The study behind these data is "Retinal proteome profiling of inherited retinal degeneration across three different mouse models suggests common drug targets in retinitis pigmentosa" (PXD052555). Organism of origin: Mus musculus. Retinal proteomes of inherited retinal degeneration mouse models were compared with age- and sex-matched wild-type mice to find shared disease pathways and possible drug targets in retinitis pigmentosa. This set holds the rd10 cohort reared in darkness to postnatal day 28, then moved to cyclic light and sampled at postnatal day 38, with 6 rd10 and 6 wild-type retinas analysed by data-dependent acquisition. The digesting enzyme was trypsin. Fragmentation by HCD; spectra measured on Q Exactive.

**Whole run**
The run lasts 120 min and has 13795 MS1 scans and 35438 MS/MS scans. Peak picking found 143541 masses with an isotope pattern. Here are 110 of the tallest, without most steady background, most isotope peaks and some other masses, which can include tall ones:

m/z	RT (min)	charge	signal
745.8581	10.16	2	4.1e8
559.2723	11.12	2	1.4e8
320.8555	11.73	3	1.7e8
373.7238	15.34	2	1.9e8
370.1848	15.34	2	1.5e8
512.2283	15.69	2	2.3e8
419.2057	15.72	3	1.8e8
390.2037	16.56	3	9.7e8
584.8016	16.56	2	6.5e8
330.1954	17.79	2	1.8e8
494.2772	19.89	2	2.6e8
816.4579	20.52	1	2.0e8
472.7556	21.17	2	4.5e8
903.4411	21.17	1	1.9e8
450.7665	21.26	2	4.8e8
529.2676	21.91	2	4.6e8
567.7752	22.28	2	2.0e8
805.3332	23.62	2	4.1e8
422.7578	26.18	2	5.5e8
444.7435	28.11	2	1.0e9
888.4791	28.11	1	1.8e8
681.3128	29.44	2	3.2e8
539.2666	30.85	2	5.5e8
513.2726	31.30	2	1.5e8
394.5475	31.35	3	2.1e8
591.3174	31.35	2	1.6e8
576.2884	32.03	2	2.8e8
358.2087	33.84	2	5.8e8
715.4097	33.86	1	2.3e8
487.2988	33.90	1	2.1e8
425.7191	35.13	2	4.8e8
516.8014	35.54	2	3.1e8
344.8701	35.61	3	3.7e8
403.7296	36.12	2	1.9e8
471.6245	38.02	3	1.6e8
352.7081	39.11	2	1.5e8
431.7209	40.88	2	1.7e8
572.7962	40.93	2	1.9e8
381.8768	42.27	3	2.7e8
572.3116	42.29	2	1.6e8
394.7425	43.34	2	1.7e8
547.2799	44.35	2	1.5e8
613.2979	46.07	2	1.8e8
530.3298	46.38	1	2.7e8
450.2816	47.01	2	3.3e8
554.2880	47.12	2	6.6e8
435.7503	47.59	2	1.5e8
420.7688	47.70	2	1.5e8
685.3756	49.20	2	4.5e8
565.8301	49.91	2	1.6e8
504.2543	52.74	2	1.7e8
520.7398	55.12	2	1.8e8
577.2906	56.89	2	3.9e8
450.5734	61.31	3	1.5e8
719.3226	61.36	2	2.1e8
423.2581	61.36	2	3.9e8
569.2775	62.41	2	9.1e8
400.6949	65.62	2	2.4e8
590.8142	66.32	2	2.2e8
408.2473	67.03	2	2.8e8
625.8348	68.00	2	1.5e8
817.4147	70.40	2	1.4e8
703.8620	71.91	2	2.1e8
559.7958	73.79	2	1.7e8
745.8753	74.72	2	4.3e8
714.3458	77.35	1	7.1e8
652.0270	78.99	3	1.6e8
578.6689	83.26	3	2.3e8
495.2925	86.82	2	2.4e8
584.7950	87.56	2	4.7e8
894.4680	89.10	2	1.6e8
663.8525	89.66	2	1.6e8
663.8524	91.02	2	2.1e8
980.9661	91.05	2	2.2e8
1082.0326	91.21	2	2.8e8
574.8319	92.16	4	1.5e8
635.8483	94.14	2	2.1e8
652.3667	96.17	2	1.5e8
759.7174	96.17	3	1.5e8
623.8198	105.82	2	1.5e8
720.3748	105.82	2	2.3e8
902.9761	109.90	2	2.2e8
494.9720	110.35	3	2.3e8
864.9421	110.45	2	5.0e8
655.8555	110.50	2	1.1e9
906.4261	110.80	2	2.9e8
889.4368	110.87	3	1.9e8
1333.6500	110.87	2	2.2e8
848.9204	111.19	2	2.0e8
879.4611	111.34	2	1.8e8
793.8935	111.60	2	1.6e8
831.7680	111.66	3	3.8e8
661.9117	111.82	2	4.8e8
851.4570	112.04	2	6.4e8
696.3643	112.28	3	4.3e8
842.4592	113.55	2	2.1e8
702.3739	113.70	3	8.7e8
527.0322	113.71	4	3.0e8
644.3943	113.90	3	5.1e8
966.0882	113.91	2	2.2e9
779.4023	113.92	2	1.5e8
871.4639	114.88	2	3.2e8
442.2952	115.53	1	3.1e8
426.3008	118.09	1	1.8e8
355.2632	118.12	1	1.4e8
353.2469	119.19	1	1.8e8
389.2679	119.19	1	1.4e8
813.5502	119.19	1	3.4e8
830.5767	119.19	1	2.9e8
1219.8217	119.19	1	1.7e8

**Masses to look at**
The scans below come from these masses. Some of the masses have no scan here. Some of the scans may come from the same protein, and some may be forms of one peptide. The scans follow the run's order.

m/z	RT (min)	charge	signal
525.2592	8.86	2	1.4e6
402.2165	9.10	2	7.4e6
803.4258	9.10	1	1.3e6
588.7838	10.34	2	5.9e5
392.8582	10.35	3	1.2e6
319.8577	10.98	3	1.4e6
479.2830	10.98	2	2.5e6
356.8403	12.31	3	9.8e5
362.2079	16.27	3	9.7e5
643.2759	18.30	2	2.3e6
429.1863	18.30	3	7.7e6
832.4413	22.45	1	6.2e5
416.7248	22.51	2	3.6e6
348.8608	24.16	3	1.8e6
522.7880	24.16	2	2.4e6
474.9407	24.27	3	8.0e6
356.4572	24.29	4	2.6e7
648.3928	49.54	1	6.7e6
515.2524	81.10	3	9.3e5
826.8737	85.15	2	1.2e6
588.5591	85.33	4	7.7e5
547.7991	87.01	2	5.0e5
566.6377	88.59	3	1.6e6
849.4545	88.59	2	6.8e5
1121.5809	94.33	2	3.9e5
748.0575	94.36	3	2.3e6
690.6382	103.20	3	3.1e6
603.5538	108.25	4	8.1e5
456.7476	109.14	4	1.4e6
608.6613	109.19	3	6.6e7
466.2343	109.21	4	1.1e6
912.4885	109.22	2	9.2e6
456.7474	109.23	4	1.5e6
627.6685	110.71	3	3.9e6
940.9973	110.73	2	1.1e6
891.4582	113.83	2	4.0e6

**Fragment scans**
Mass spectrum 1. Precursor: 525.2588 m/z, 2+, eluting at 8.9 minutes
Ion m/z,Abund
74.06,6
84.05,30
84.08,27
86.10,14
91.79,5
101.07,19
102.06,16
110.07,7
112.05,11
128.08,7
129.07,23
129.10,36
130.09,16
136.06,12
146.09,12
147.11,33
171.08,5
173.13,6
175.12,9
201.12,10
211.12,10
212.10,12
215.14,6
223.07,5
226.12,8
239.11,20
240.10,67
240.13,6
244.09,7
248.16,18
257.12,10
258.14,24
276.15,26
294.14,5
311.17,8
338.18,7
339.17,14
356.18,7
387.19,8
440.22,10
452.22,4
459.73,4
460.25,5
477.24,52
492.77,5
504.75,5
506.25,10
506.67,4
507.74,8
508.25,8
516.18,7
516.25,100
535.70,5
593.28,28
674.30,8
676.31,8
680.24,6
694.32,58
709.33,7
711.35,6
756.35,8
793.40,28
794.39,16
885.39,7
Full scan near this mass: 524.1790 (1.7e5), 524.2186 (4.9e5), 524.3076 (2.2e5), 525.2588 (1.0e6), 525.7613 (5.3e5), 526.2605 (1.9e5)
Sequence: QQVTSTEEK
Confidence in the match: secure, 99%
Source protein: Rootletin (Crocc, Q8CJ40)
Marked peaks: parent-H2O 2+ 516.25, b2-NH3 240.10, y6 694.32, y1-H2O 129.10, y1 147.11, immonium E-H2O 84.05, y7 793.40, y5 593.28, immonium K-NH3 84.08, y2 276.15, y2-H2O 258.14, b2-H2O 239.11, a1 101.07, y1-NH3 130.09, immonium E 102.06, b3-NH3 339.17, y4 506.25, b2 257.12, b4-NH3 440.22, int(VT) 201.12, b7-H2O 756.35, y6-H2O 676.31, y3-H2O 387.19, b8-H2O 885.39, b3-H2O 338.18, immonium T 74.06, int(VT-CO) 173.13, y8-H2O 2+ 452.22

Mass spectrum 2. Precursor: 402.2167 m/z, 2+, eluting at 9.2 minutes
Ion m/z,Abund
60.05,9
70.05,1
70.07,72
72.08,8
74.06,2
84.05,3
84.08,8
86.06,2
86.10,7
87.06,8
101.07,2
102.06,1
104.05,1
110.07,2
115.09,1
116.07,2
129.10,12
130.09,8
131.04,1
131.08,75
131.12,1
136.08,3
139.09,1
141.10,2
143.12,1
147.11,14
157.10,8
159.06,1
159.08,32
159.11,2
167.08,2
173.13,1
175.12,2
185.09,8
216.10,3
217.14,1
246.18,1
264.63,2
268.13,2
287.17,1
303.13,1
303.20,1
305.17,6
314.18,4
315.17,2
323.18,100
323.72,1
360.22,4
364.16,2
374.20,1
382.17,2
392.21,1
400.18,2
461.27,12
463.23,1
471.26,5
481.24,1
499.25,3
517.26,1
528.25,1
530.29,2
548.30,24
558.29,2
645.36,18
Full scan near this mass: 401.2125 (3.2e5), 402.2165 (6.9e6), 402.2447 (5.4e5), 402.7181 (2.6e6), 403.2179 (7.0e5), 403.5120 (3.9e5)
Sequence: SAPSTGGVK
Confidence in the match: secure, 99%
Source protein: Histone H3.3 (H3-3a, P84244) (or a close relative)
Marked peaks: y7 2+ 323.18, a2 131.08, immonium P 70.07, b2 159.08, y6 548.30, y7 645.36, y1 147.11, y1-H2O 129.10, y5 461.27, a1 60.05, y1-NH3 130.09, int(GV) 157.10, int(PS) 185.09, immonium V 72.08, immonium K-NH3 84.08, y4 360.22, y7-H2O 2+ 314.18, int(PSTGGV) 499.25, int(TGG) 216.10, int(PSTGG) 400.18, immonium T 74.06, y6-H2O 530.29, int(PS-H2O) 167.08, int(TGGV) 315.17, y3 303.20, y2 246.18, int(STGG) 303.13

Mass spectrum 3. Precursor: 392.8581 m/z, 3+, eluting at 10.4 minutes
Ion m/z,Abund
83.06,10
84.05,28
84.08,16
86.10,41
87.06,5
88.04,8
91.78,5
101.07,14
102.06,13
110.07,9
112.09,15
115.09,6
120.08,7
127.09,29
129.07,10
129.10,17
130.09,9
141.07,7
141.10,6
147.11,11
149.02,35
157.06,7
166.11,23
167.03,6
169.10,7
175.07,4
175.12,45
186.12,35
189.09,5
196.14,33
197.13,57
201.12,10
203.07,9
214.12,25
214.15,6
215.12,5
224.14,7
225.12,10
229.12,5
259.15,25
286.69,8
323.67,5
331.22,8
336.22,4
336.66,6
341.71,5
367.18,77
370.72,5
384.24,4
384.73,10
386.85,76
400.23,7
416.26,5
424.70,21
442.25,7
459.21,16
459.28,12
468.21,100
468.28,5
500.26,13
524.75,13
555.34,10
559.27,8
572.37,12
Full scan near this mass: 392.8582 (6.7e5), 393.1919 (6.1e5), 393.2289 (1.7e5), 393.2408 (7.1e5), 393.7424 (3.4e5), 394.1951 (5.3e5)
Sequence: QLSDSEGERR
Confidence in the match: secure, 99%
Source protein: Rootletin (Crocc, Q8CJ40)
Marked peaks: y8 2+ 468.21, y6 2+ 367.18, parent-H2O 3+ 386.85, y1 175.12, immonium L/I 86.10, immonium E-H2O 84.05, y4 2+ 259.15, y2 2+ 166.11, y7 2+ 424.70, y8-H2O 2+ 459.21, immonium R-NH3 112.09, a1 101.07, immonium E 102.06, y4-NH3 500.26, y9 2+ 524.75, int(LS) 201.12, b2-NH3 225.12, int(SD) 203.07, immonium D 88.04, y2 331.22, b2-H2O 224.14, y3-H2O 442.25, a2 214.15, y5 2+ 323.67, int(SD-CO) 175.07

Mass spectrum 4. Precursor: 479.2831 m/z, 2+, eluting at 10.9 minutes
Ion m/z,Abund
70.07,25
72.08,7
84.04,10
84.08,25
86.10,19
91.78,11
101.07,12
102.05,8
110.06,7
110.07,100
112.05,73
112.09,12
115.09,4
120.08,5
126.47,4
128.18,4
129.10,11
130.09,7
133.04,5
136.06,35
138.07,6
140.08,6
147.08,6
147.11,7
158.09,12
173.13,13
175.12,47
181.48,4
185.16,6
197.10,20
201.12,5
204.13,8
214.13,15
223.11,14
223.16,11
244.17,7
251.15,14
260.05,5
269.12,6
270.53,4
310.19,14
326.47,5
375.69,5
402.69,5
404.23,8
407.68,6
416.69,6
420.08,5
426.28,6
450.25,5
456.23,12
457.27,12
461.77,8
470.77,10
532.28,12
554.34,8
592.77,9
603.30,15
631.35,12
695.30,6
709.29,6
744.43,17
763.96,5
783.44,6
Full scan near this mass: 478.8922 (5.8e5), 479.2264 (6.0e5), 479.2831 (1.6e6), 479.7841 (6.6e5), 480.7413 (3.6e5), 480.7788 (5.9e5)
Sequence: GRLVQTQR
Confidence in the match: secure, 99%
Source protein: V-type proton ATPase subunit E 1 (Atp6v1e1, P50518) (or a close relative)
Marked peaks: y1 175.12, b2-NH3 197.10, immonium L/I 86.10, y6 744.43, b2 214.13, b3-NH3 310.19, y4 532.28, immonium R-NH3 112.09, immonium Q 101.07, y5 631.35, y1-NH3 158.09, parent-NH3 2+ 470.77, immonium Q-NH3 84.04, y3 404.23, b5 554.34, immonium V 72.08, b7 783.44, b4 426.28

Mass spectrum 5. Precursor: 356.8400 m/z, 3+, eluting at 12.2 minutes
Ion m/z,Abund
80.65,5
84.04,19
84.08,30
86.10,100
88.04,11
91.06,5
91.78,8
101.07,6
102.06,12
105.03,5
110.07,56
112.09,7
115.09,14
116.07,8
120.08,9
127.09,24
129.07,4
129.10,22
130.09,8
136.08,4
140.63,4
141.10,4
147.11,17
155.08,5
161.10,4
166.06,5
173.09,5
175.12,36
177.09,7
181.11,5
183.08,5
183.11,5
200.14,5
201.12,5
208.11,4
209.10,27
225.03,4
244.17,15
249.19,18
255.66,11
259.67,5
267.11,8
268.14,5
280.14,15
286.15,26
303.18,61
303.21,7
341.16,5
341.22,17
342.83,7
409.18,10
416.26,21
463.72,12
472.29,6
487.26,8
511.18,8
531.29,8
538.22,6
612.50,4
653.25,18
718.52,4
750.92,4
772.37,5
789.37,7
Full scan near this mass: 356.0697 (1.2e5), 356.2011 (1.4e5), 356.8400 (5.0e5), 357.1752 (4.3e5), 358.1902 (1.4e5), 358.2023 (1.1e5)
Sequence: AAHEEDLQR
Confidence in the match: secure, 99%
Source protein: Rootletin (Crocc, Q8CJ40)
Marked peaks: immonium L/I 86.10, y2 303.18, immonium H 110.07, y1 175.12, int(AH) 209.10, y2-NH3 286.15, y3 416.26, immonium E-H2O 84.04, b6 653.25, b3 280.14, a2 115.09, immonium E 102.06, y7 2+ 463.72, immonium D 88.04, b4 409.18, int(HEED) 511.18, int(HE) 267.11, y4 531.29, y6 789.37, immonium R-NH3 112.09, b5 538.22, immonium Q 101.07, int(AH-CO) 181.11

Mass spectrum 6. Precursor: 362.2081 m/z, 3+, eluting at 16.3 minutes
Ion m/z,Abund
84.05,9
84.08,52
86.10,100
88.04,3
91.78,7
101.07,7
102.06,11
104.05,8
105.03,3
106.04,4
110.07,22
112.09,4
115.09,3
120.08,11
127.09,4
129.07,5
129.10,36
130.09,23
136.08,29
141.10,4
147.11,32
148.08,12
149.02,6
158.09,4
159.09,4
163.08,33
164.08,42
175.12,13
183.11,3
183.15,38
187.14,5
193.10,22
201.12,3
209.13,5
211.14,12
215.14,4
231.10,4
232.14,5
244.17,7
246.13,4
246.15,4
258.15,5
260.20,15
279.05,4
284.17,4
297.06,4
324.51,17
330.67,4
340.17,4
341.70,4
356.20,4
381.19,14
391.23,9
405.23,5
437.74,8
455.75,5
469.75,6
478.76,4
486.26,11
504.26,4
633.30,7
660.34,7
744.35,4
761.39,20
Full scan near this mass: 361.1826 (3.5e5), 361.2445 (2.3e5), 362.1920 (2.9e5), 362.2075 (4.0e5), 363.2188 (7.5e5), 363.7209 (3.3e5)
Sequence: IPITNENRK
Confidence in the match: secure, 99%
Source protein: Ubiquitin-protein ligase E3A (Ube3a, O08759)
Marked peaks: immonium L/I 86.10, immonium K-NH3 84.08, a2 183.15, y1-H2O 129.10, y1 147.11, y1-NH3 130.09, y6 761.39, y8 3+ 324.51, y6 2+ 381.19, b2 211.14, y8 2+ 486.26, immonium E 102.06, immonium E-H2O 84.05, y7 2+ 437.74, y5 660.34, b8 2+ 469.75, y3 2+ 209.13, y5 2+ 330.67, y6-NH3 744.35, immonium R-NH3 112.09, parent-H2O 3+ 356.20

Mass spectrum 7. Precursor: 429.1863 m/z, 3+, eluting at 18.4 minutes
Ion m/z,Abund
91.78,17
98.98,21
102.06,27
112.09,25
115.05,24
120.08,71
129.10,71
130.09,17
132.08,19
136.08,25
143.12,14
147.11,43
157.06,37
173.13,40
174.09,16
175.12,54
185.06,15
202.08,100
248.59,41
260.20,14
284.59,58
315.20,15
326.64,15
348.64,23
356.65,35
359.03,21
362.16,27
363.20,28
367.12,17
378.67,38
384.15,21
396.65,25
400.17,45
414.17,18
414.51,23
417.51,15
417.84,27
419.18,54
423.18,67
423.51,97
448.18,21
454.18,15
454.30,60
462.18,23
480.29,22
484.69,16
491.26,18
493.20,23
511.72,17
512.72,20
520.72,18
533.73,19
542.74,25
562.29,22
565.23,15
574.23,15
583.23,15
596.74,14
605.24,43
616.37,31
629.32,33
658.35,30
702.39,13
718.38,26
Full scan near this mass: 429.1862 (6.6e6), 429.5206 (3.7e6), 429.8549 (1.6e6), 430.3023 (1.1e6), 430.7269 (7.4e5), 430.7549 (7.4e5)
Sequence: SNVNDGVAQSTR, carrying a calcium ion in place of two protons (+37.947 Da) at an undetermined site
Confidence in the match: probable, 90%
Source protein: Triosephosphate isomerase (Tpi1, P17751)
Marked peaks: b2 202.08, parent-NH3 3+ 423.51, parent-H2O 3+ 423.18, y1 175.12, y11 3+ 400.17, y3 363.20, y10 3+ 362.16, y7 718.38, immonium R-NH3 112.09, y10 2+ 542.74, y9 2+ 493.20, y5 562.29, y10-H2O 2+ 533.73, y4 491.26, a2 174.09, y9-NH3 2+ 484.69, b2-NH3 185.06

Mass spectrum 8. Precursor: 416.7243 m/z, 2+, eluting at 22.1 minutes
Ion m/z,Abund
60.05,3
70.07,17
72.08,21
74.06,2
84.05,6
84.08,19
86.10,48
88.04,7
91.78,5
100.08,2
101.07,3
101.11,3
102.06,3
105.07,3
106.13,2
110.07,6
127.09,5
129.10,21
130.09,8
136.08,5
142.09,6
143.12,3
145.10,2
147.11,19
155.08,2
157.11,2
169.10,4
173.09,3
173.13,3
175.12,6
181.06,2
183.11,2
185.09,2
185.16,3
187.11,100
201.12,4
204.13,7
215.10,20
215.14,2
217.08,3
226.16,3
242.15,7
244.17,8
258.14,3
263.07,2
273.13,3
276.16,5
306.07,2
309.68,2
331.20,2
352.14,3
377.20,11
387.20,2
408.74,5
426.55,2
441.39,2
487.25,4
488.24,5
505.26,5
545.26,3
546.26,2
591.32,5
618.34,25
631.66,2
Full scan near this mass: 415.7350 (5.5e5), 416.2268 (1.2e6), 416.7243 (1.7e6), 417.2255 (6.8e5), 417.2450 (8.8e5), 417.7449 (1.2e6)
Sequence: DVLQTEK
Confidence in the match: secure, 99%
Source protein: Rootletin (Crocc, Q8CJ40)
Marked peaks: a2 187.11, immonium L/I 86.10, y5 618.34, immonium V 72.08, y1-H2O 129.10, b2 215.10, y1 147.11, immonium K-NH3 84.08, y3 377.20, y1-NH3 130.09, a1 88.04, int(LQ) 242.15, immonium E-H2O 84.05, y4 505.26, y4-NH3 488.24, y2 276.16, y4-H2O 487.25, immonium Q 101.07, y2-H2O 258.14, immonium E 102.06, immonium K 101.11, immonium T 74.06, y5 2+ 309.68

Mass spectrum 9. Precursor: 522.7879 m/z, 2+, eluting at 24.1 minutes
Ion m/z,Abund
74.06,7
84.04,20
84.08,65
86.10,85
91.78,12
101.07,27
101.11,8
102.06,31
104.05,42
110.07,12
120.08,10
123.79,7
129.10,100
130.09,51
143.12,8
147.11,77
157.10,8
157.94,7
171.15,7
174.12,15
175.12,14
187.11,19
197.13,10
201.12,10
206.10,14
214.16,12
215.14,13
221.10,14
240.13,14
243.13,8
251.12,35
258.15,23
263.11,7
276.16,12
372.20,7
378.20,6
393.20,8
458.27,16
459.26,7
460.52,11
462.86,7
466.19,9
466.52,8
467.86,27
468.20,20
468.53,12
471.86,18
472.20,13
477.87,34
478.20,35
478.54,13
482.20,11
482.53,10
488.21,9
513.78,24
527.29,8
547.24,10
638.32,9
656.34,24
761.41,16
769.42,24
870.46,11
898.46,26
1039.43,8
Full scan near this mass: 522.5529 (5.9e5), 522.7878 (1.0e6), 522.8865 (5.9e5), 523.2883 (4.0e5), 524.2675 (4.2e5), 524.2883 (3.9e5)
Sequence: ELRQELEK
Confidence in the match: secure, 98%
Source protein: Rootletin (Crocc, Q8CJ40)
Marked peaks: y1-H2O 129.10, immonium L/I 86.10, y1 147.11, immonium K-NH3 84.08, y1-NH3 130.09, a1 102.06, immonium Q 101.07, b7 898.46, b6 769.42, b5 656.34, parent-H2O 2+ 513.78, y2-H2O 258.15, immonium E-H2O 84.04, y7 2+ 458.27, a2 215.14, y2 276.16, a7 870.46, b5-H2O 638.32, b4 527.29, b2 243.13, y6-NH3 2+ 393.20, immonium K 101.11

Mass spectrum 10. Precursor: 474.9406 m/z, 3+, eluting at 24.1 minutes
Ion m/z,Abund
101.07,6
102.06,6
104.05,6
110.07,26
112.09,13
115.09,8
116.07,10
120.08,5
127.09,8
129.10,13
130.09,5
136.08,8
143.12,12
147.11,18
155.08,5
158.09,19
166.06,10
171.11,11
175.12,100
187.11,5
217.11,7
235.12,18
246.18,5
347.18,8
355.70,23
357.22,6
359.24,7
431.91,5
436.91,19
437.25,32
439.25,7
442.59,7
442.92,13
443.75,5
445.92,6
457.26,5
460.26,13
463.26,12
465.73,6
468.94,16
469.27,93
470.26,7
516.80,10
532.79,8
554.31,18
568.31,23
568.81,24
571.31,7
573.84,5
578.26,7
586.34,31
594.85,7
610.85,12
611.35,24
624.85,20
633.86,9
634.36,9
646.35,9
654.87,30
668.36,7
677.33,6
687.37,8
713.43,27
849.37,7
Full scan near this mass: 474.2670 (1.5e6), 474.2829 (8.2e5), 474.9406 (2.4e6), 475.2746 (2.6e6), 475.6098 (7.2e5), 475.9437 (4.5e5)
Sequence: PHRYRPGTVALR
Confidence in the match: secure, 99%
Source protein: Histone H3.3 (H3-3a, P84244) (or a close relative)
Marked peaks: y1 175.12, parent-NH3 3+ 469.27, y10-NH3 2+ 586.34, y11-NH3 2+ 654.87, y7 713.43, immonium H 110.07, b10 2+ M+1 568.81, b10 2+ 568.31, b5 2+ 355.70, b11 2+ 624.85, y1-NH3 158.09, b2 235.12, parent-H2O 3+ 468.94, immonium R-NH3 112.09, int(VA-CO) 143.12, int(VA) 171.11, y9 2+ 516.80, b9 2+ 532.79, immonium Y 136.08, int(PG-CO) 127.09, b5-NH3 2+ 347.18, y10 2+ 594.85, y3 359.24, y11 3+ 442.59, b2-H2O 217.11, y7 2+ 357.22, b3-H2O 2+ 187.11, int(PG) 155.08

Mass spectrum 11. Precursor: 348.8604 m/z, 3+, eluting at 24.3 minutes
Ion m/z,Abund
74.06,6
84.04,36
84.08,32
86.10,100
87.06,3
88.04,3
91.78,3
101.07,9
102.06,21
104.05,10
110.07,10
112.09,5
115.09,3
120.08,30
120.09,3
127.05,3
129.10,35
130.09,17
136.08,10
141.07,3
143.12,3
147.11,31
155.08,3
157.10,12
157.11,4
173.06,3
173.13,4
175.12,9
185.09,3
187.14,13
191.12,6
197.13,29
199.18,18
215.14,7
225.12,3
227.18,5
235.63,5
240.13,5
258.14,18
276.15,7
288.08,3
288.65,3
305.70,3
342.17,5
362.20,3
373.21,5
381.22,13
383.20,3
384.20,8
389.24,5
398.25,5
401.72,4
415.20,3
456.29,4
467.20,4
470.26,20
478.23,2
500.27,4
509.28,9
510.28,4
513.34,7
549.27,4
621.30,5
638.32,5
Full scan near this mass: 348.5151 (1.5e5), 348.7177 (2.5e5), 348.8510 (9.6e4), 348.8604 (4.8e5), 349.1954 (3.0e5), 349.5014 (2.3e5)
Sequence: ELRQELEK
Confidence in the match: secure, 99%
Source protein: Rootletin (Crocc, Q8CJ40)
Marked peaks: immonium L/I 86.10, immonium E-H2O 84.04, y1-H2O 129.10, immonium K-NH3 84.08, y1 147.11, a1 102.06, y2-H2O 258.14, y1-NH3 130.09, b3-H2O 381.22, immonium Q 101.07, b4-H2O 509.28, a2 215.14, y2 276.15, b3-H2O 2+ 191.12, y1 2+ 74.06, y3 389.24, immonium R-NH3 112.09, int(LRQ) 398.25, b5-H2O 638.32, y4-H2O 500.27, y6 2+ 401.72, b2-H2O 225.12

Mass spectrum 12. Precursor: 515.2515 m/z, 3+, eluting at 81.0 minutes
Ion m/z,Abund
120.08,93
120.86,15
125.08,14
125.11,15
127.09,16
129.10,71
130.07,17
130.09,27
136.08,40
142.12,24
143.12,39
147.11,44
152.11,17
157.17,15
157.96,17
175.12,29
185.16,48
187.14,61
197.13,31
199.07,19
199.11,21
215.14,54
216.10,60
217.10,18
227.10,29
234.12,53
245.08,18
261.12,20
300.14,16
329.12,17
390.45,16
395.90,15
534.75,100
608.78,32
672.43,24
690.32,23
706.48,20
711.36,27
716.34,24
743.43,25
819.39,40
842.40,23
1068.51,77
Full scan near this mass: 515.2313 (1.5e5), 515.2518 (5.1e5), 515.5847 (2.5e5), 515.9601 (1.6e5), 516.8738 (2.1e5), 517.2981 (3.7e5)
Sequence: LTNFPEMMNRYK
Confidence in the match: probable, 90%
Source protein: COP9 signalosome complex subunit 2 (Cops2, P61202)
Marked peaks: y8 2+ 534.75, immonium F 120.08, y8 1068.51, y1-H2O 129.10, a2 187.14, int(TN) 216.10, b2 215.14, y1 147.11, immonium Y 136.08, b10-H2O 2+ 608.78, b2-H2O 197.13, int(PE) 227.10, y1-NH3 130.09, y5 711.36, y6 842.40, b11-H2O 2+ 690.32, int(PE-CO) 199.11

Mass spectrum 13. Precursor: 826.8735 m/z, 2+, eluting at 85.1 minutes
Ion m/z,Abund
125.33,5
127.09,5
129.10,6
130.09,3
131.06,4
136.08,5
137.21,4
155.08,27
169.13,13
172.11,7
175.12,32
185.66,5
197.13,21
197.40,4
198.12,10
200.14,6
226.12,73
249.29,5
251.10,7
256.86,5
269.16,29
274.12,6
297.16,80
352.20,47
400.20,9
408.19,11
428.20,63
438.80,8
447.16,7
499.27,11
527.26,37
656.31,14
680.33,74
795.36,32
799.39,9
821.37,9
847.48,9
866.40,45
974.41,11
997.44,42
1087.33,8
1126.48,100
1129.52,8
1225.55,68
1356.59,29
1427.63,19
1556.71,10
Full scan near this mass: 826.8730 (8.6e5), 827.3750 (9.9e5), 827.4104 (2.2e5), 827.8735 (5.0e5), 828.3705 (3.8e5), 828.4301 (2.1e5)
Sequence: PGAAMVEMADGYAVDR
Confidence in the match: secure, 99%
Source protein: Heterogeneous nuclear ribonucleoprotein L (Hnrnpl, Q8R081)
Marked peaks: y10 1126.48, b4 297.16, y6 680.33, b3 226.12, y11 1225.55, b5 428.20, y8 866.40, y9 997.44, b6 527.26, y1 175.12, y7 795.36, y12 1356.59, a4 269.16, b2 155.08, y13 1427.63, b7 656.31, a6 499.27, a3 198.12, a5 400.20, a2 127.09, immonium Y 136.08

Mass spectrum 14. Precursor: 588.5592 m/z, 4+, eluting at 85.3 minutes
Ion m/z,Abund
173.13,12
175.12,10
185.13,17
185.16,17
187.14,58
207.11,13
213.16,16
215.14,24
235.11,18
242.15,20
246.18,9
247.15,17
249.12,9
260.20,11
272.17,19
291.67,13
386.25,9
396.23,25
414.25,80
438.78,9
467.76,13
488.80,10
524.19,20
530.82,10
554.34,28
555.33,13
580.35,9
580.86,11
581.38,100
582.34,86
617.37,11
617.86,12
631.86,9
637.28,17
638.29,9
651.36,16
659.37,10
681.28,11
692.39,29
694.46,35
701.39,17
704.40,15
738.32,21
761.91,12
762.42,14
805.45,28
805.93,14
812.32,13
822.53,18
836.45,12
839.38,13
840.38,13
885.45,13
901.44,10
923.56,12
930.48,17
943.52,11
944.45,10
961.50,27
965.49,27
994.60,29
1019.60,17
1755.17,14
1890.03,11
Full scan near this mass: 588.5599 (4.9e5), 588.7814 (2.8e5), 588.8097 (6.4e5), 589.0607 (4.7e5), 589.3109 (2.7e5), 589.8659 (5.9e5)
Sequence: RGLSPAC(+57.02)SDSSTLTLIHSALHK
Confidence in the match: probable, 90%
Source protein: Rootletin (Crocc, Q8CJ40)
Marked peaks: b6 582.34, b4 414.25, y6 692.39, y7 805.45, a6 554.34, b4-H2O 396.23, b5-H2O 2+ 247.15, y9 1019.60, y13 2+ 704.40, y14 2+ M+1 762.42, y16 2+ 885.45, y5 555.33, b6 2+ 291.67, y14 2+ 761.91, y11 2+ 617.37

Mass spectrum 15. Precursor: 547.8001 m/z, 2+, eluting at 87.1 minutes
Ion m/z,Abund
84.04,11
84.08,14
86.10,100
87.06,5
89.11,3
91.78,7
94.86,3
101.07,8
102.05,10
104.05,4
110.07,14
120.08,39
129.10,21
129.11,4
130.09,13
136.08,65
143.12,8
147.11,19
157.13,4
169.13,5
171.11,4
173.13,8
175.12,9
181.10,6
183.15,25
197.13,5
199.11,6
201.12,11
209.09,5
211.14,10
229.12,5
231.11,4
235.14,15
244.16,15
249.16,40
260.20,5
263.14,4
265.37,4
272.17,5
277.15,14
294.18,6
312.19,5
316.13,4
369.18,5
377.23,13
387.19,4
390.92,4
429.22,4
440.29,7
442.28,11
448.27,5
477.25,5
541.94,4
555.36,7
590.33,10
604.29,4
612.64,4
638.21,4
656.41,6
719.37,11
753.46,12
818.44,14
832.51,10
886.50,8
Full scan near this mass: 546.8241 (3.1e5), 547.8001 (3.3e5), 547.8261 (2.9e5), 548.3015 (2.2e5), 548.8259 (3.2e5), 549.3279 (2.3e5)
Sequence: YLVELGC(+57.02)IK
Confidence in the match: secure, 99%
Source protein: Importin subunit alpha-5 (Kpna1, Q60960)
Marked peaks: immonium L/I 86.10, immonium Y 136.08, a2 249.16, y1-H2O 129.10, y1 147.11, b2 277.15, immonium K-NH3 84.08, y7 818.44, y1-NH3 130.09, immonium E-H2O 84.04, int(VE-CO) 201.12, y6 719.37, immonium E 102.05, y5 590.33, int(LG-CO) 143.12, int(VE) 229.12, y4 477.25, y2 260.20, int(LG) 171.11

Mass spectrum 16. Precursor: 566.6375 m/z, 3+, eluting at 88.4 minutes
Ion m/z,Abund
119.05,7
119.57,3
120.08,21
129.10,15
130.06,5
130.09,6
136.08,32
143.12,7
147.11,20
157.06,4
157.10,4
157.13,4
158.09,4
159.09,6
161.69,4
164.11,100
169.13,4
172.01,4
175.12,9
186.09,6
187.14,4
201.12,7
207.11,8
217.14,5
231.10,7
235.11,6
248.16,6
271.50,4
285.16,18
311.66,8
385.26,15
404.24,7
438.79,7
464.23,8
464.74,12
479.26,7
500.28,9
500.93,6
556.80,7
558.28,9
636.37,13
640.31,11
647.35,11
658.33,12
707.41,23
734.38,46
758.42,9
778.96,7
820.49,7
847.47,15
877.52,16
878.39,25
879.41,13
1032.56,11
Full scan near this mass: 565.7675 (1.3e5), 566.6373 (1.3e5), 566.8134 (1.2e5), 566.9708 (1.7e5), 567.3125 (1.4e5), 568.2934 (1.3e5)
Sequence: RANNTTYGLAAGLFTK
Confidence in the match: probable, 90%
Source protein: Aldehyde dehydrogenase 1A1 (Aldh1a1, P24549)
Marked peaks: immonium Y 136.08, b8 878.39, y7 707.41, immonium F 120.08, y1 147.11, y9 877.52, y1-H2O 129.10, y6 636.37, b6 658.33, b6-H2O 640.31, b11-H2O 2+ 558.28, y8 820.49, y2 248.16, y1-NH3 130.09

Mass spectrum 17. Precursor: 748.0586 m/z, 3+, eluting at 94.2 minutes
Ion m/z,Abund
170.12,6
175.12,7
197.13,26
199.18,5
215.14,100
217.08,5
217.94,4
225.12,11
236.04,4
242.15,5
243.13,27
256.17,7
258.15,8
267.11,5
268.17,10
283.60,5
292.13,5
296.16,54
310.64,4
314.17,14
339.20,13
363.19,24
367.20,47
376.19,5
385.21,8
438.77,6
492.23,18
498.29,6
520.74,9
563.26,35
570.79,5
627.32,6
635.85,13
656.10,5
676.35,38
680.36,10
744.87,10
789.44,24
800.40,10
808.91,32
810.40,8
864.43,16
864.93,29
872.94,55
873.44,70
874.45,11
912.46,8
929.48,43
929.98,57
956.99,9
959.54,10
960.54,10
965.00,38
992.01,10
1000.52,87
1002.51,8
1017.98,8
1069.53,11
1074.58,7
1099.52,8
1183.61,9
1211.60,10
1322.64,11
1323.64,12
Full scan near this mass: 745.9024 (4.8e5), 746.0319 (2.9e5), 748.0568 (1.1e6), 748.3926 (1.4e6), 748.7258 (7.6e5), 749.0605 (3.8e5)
Sequence: EIAALQQERDEGLLLAESEK
Confidence in the match: secure, 99%
Source protein: Rootletin (Crocc, Q8CJ40)
Marked peaks: a2 215.14, y18 2+ 1000.52, y15 2+ M+1 873.44, y16 2+ M+1 929.98, y15 2+ 872.94, b3-H2O 296.16, b4-H2O 367.20, y16 2+ 929.48, y6 676.35, y17 2+ 965.00, y5 563.26, y14 2+ 808.91, y15-NH3 2+ M+1 864.93, b2 243.13, y7 789.44, y3 363.19, y4 492.23, y15-NH3 2+ 864.43, b3 314.17, b12-NH3 1323.64, b12-H2O 1322.64, b2-H2O 225.12, y13 2+ 744.87, y9 M+1 960.54, y18-NH3 2+ 992.01, y9 959.54, y14-NH3 2+ 800.40, y12 2+ 680.36, b4 385.21, y2-H2O 258.15, int(IAA) 256.17, b5 498.29, int(ES) 217.08, int(LQ) 242.15

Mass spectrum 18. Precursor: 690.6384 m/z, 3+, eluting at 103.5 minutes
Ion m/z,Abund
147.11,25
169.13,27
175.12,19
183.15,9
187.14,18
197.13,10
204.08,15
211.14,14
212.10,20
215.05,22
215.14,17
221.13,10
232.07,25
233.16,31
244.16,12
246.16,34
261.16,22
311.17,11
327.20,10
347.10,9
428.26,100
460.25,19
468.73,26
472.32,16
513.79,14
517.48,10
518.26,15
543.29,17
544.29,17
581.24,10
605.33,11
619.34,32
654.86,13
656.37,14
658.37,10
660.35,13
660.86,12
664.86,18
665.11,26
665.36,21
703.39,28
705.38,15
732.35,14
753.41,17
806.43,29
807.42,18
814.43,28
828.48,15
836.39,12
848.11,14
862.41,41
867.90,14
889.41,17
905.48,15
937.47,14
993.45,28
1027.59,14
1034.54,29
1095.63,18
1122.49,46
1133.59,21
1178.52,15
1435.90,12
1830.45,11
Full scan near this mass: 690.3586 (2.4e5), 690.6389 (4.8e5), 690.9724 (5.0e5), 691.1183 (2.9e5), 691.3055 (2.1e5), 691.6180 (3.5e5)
Sequence: not identified

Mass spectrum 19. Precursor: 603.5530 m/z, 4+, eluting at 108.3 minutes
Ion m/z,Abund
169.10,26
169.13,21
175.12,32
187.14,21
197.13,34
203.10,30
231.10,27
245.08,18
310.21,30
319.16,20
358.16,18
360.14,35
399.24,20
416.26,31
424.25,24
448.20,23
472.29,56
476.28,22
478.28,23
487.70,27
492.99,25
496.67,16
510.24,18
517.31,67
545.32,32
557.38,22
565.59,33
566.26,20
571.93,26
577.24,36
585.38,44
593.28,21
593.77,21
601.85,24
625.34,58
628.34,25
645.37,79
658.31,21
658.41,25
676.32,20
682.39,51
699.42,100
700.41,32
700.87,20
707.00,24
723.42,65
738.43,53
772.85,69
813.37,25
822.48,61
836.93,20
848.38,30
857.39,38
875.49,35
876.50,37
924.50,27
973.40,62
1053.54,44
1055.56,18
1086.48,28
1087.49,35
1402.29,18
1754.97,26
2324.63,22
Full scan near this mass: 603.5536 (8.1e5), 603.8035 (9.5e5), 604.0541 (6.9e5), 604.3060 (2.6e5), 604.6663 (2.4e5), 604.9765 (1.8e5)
Sequence: KFPVLNPATEEVIC(+57.02)HVEEGDK
Confidence in the match: secure, 99%
Source protein: Aldehyde dehydrogenase 1A1 (Aldh1a1, P24549) (or a close relative)
Marked peaks: b6 699.42, y13 2+ 772.85, y8 973.40, b4 472.29, b6-NH3 682.39, b5 585.38, y5 577.24, int(TEE) 360.14, y9 M+1 1087.49, y15-NH3 2+ 848.38, int(PVL) 310.21, y9 1086.48, y7 813.37, int(PVLN) 424.25, y4 448.20, a5 557.38, y10 2+ 593.28, y6-H2O 658.31, y6 676.32, y3 319.16, int(EEV) 358.16

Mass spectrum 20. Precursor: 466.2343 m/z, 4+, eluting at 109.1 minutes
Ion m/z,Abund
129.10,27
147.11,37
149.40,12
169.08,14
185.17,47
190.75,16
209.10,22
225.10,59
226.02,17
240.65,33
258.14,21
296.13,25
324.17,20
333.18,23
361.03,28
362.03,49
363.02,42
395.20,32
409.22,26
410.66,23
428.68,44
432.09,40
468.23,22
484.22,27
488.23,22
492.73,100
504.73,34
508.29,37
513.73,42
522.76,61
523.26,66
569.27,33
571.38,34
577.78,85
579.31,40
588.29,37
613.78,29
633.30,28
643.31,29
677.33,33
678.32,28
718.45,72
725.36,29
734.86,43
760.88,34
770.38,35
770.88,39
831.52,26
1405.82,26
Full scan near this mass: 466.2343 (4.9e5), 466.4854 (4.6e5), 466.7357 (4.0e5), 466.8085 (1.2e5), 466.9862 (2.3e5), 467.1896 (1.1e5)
Sequence: no peptide assigned

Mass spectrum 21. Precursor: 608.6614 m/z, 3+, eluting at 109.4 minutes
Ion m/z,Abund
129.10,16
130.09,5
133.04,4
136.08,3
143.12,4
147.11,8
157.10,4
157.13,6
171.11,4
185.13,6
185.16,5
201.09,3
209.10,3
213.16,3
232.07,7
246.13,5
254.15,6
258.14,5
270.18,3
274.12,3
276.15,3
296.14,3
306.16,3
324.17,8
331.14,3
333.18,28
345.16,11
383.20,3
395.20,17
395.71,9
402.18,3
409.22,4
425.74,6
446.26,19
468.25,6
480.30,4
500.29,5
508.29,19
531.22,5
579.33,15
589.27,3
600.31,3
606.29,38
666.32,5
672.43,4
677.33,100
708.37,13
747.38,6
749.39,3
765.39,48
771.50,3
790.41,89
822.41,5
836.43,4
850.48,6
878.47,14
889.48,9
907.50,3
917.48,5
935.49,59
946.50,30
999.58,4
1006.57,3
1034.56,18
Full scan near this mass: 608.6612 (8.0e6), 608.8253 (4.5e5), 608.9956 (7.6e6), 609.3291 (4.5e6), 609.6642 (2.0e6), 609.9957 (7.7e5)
Sequence: VSHALAEGLGVIAC(+57.02)IGEK
Confidence in the match: secure, 99%
Source protein: Triosephosphate isomerase (Tpi1, P17751)
Marked peaks: y6 677.33, y7 790.41, b10 935.49, b8 765.39, y5 606.29, y9 946.50, y3 333.18, b5 508.29, y4 446.26, b11 1034.56, b4 395.20, y1-H2O 129.10, b6 579.33, b9 878.47, b7 708.37, int(IAC(+57.02)) 345.16, y7 2+ 395.71, y8 889.48, b3 324.17, y1 147.11, int(AC(+57.02)) 232.07, int(AL-CO) 157.13, int(AL) 185.13, b10 2+ 468.25, b8-H2O 747.38, a9 850.48, int(VI-CO) 185.16, y2-H2O 258.14, b10-H2O 917.48, int(C(+57.02)I-CO) 246.13, y1-NH3 130.09, int(GV) 157.10, int(GL) 171.11, immonium C(cam) 133.04, int(SHAL) 409.22, a5 480.30, int(GL-CO) 143.12, int(HA) 209.10, int(LGV) 270.18, int(AC(+57.02)IG) 402.18, y2 276.15, int(VI) 213.16, int(SHA) 296.14, b3-H2O 306.16, int(C(+57.02)IG) 331.14, b8 2+ 383.20, int(C(+57.02)I) 274.12, a11 1006.57, y5-NH3 589.27, a10 907.50, int(AE) 201.09

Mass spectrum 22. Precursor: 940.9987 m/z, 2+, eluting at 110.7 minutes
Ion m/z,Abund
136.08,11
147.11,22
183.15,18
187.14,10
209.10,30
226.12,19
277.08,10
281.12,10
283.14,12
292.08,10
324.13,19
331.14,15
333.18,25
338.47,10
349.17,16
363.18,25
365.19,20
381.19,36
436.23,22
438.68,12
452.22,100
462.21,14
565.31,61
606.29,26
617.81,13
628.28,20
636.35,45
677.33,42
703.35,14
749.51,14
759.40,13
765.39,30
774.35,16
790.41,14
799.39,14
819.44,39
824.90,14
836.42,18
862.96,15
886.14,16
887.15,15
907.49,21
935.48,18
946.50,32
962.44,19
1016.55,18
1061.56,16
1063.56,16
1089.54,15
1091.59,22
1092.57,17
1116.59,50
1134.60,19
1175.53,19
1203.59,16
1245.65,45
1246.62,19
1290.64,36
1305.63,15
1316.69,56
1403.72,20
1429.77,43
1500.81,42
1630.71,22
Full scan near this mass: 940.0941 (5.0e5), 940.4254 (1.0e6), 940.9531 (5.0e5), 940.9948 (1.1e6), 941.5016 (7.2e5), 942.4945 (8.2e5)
Relative to scan 21, this peptide measures about 57.02 Da heavier. The peaks in common include that scan's y1, y3, y5, y6, y7 and y9. Moved by the same mass: that scan's b3 to 381.19, b4 to 452.22, b5 to 565.31, b6 to 636.35, b7 to 765.39.
Sequence: (+57.02)-VSHALAEGLGVIAC(+57.02)IGEK
Confidence in the match: probable, 90%
Source protein: Triosephosphate isomerase (Tpi1, P17751)
Marked peaks: b4 452.22, b5 565.31, y13 1316.69, y12 1245.65, b6 636.35, y14 1429.77, y15 1500.81, y6 677.33, y16 2+ 819.44, b3 381.19, y9 946.50, b7 765.39, int(HA) 209.10, y5 606.29, b3-H2O 363.18, y3 333.18, b11 1091.59, y1 147.11, b2-H2O 226.12, int(C(+57.02)IG) 331.14, y17 2+ 862.96, y7 790.41

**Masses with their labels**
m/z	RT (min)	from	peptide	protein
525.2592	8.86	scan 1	QQVTSTEEK	Crocc
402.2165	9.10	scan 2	SAPSTGGVK	H3-3a (or a close relative)
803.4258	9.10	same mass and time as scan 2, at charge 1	SAPSTGGVK	H3-3a (or a close relative)
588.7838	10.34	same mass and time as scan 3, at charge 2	QLSDSEGERR	Crocc
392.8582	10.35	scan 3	QLSDSEGERR	Crocc
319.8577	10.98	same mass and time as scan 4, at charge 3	GRLVQTQR	Atp6v1e1 (or a close relative)
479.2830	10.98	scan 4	GRLVQTQR	Atp6v1e1 (or a close relative)
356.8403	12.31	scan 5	AAHEEDLQR	Crocc
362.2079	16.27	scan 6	IPITNENRK	Ube3a
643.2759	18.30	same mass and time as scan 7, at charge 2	SNVNDGVAQSTR and a calcium ion in place of two protons (+37.947 Da), position not fixed by the fragments	Tpi1
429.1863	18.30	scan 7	SNVNDGVAQSTR plus a calcium ion in place of two protons (+37.947 Da), site not determined	Tpi1
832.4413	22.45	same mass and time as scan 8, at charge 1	DVLQTEK	Crocc
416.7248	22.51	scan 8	DVLQTEK	Crocc
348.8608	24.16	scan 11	ELRQELEK	Crocc
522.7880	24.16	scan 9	ELRQELEK	Crocc
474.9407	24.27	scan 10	PHRYRPGTVALR	H3-3a (or a close relative)
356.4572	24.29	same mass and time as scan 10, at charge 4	PHRYRPGTVALR	H3-3a (or a close relative)
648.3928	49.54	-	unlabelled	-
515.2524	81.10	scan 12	LTNFPEMMNRYK	Cops2
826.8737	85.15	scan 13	PGAAMVEMADGYAVDR	Hnrnpl
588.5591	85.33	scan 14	RGLSPAC(+57.02)SDSSTLTLIHSALHK	Crocc
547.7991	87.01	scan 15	YLVELGC(+57.02)IK	Kpna1
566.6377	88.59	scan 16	RANNTTYGLAAGLFTK	Aldh1a1
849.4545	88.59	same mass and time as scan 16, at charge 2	RANNTTYGLAAGLFTK	Aldh1a1
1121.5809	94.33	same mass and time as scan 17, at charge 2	EIAALQQERDEGLLLAESEK	Crocc
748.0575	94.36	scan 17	EIAALQQERDEGLLLAESEK	Crocc
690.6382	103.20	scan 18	unlabelled	-
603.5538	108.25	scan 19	KFPVLNPATEEVIC(+57.02)HVEEGDK	Aldh1a1 (or a close relative)
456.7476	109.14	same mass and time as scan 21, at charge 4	VSHALAEGLGVIAC(+57.02)IGEK	Tpi1
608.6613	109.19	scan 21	VSHALAEGLGVIAC(+57.02)IGEK	Tpi1
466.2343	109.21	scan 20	unlabelled	-
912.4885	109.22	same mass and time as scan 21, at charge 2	VSHALAEGLGVIAC(+57.02)IGEK	Tpi1
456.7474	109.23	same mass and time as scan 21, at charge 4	VSHALAEGLGVIAC(+57.02)IGEK	Tpi1
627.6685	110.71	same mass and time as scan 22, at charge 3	(+57.02)-VSHALAEGLGVIAC(+57.02)IGEK	Tpi1
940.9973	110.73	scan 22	(+57.02)-VSHALAEGLGVIAC(+57.02)IGEK	Tpi1
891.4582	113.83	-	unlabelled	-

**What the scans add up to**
- Scans 1, 3, 5, 8, 9, 11, 14 and 17: 7 peptides of Rootletin (Crocc, Q8CJ40). These scans cover residues 510-531, 556-565, 622-629, 698-704, 954-962, 990-998 and 1042-1061 of its 2009 residues.
- Scans 2 and 10: 2 peptides of Histone H3.3 (H3-3a, P84244). These scans cover residues 29-37 and 39-50 of its 136 residues. Each could also come from a close relative.
- Scans 7, 21 and 22: 2 peptides of Triosephosphate isomerase (Tpi1, P17751). These scans cover residues 114-131 and 195-206 of its 249 residues.
- Scans 16 and 19: 2 peptides of Aldehyde dehydrogenase 1A1 (Aldh1a1, P24549). These scans cover residues 37-57 and 420-435 of its 501 residues. 1 of the peptides could also come from a close relative.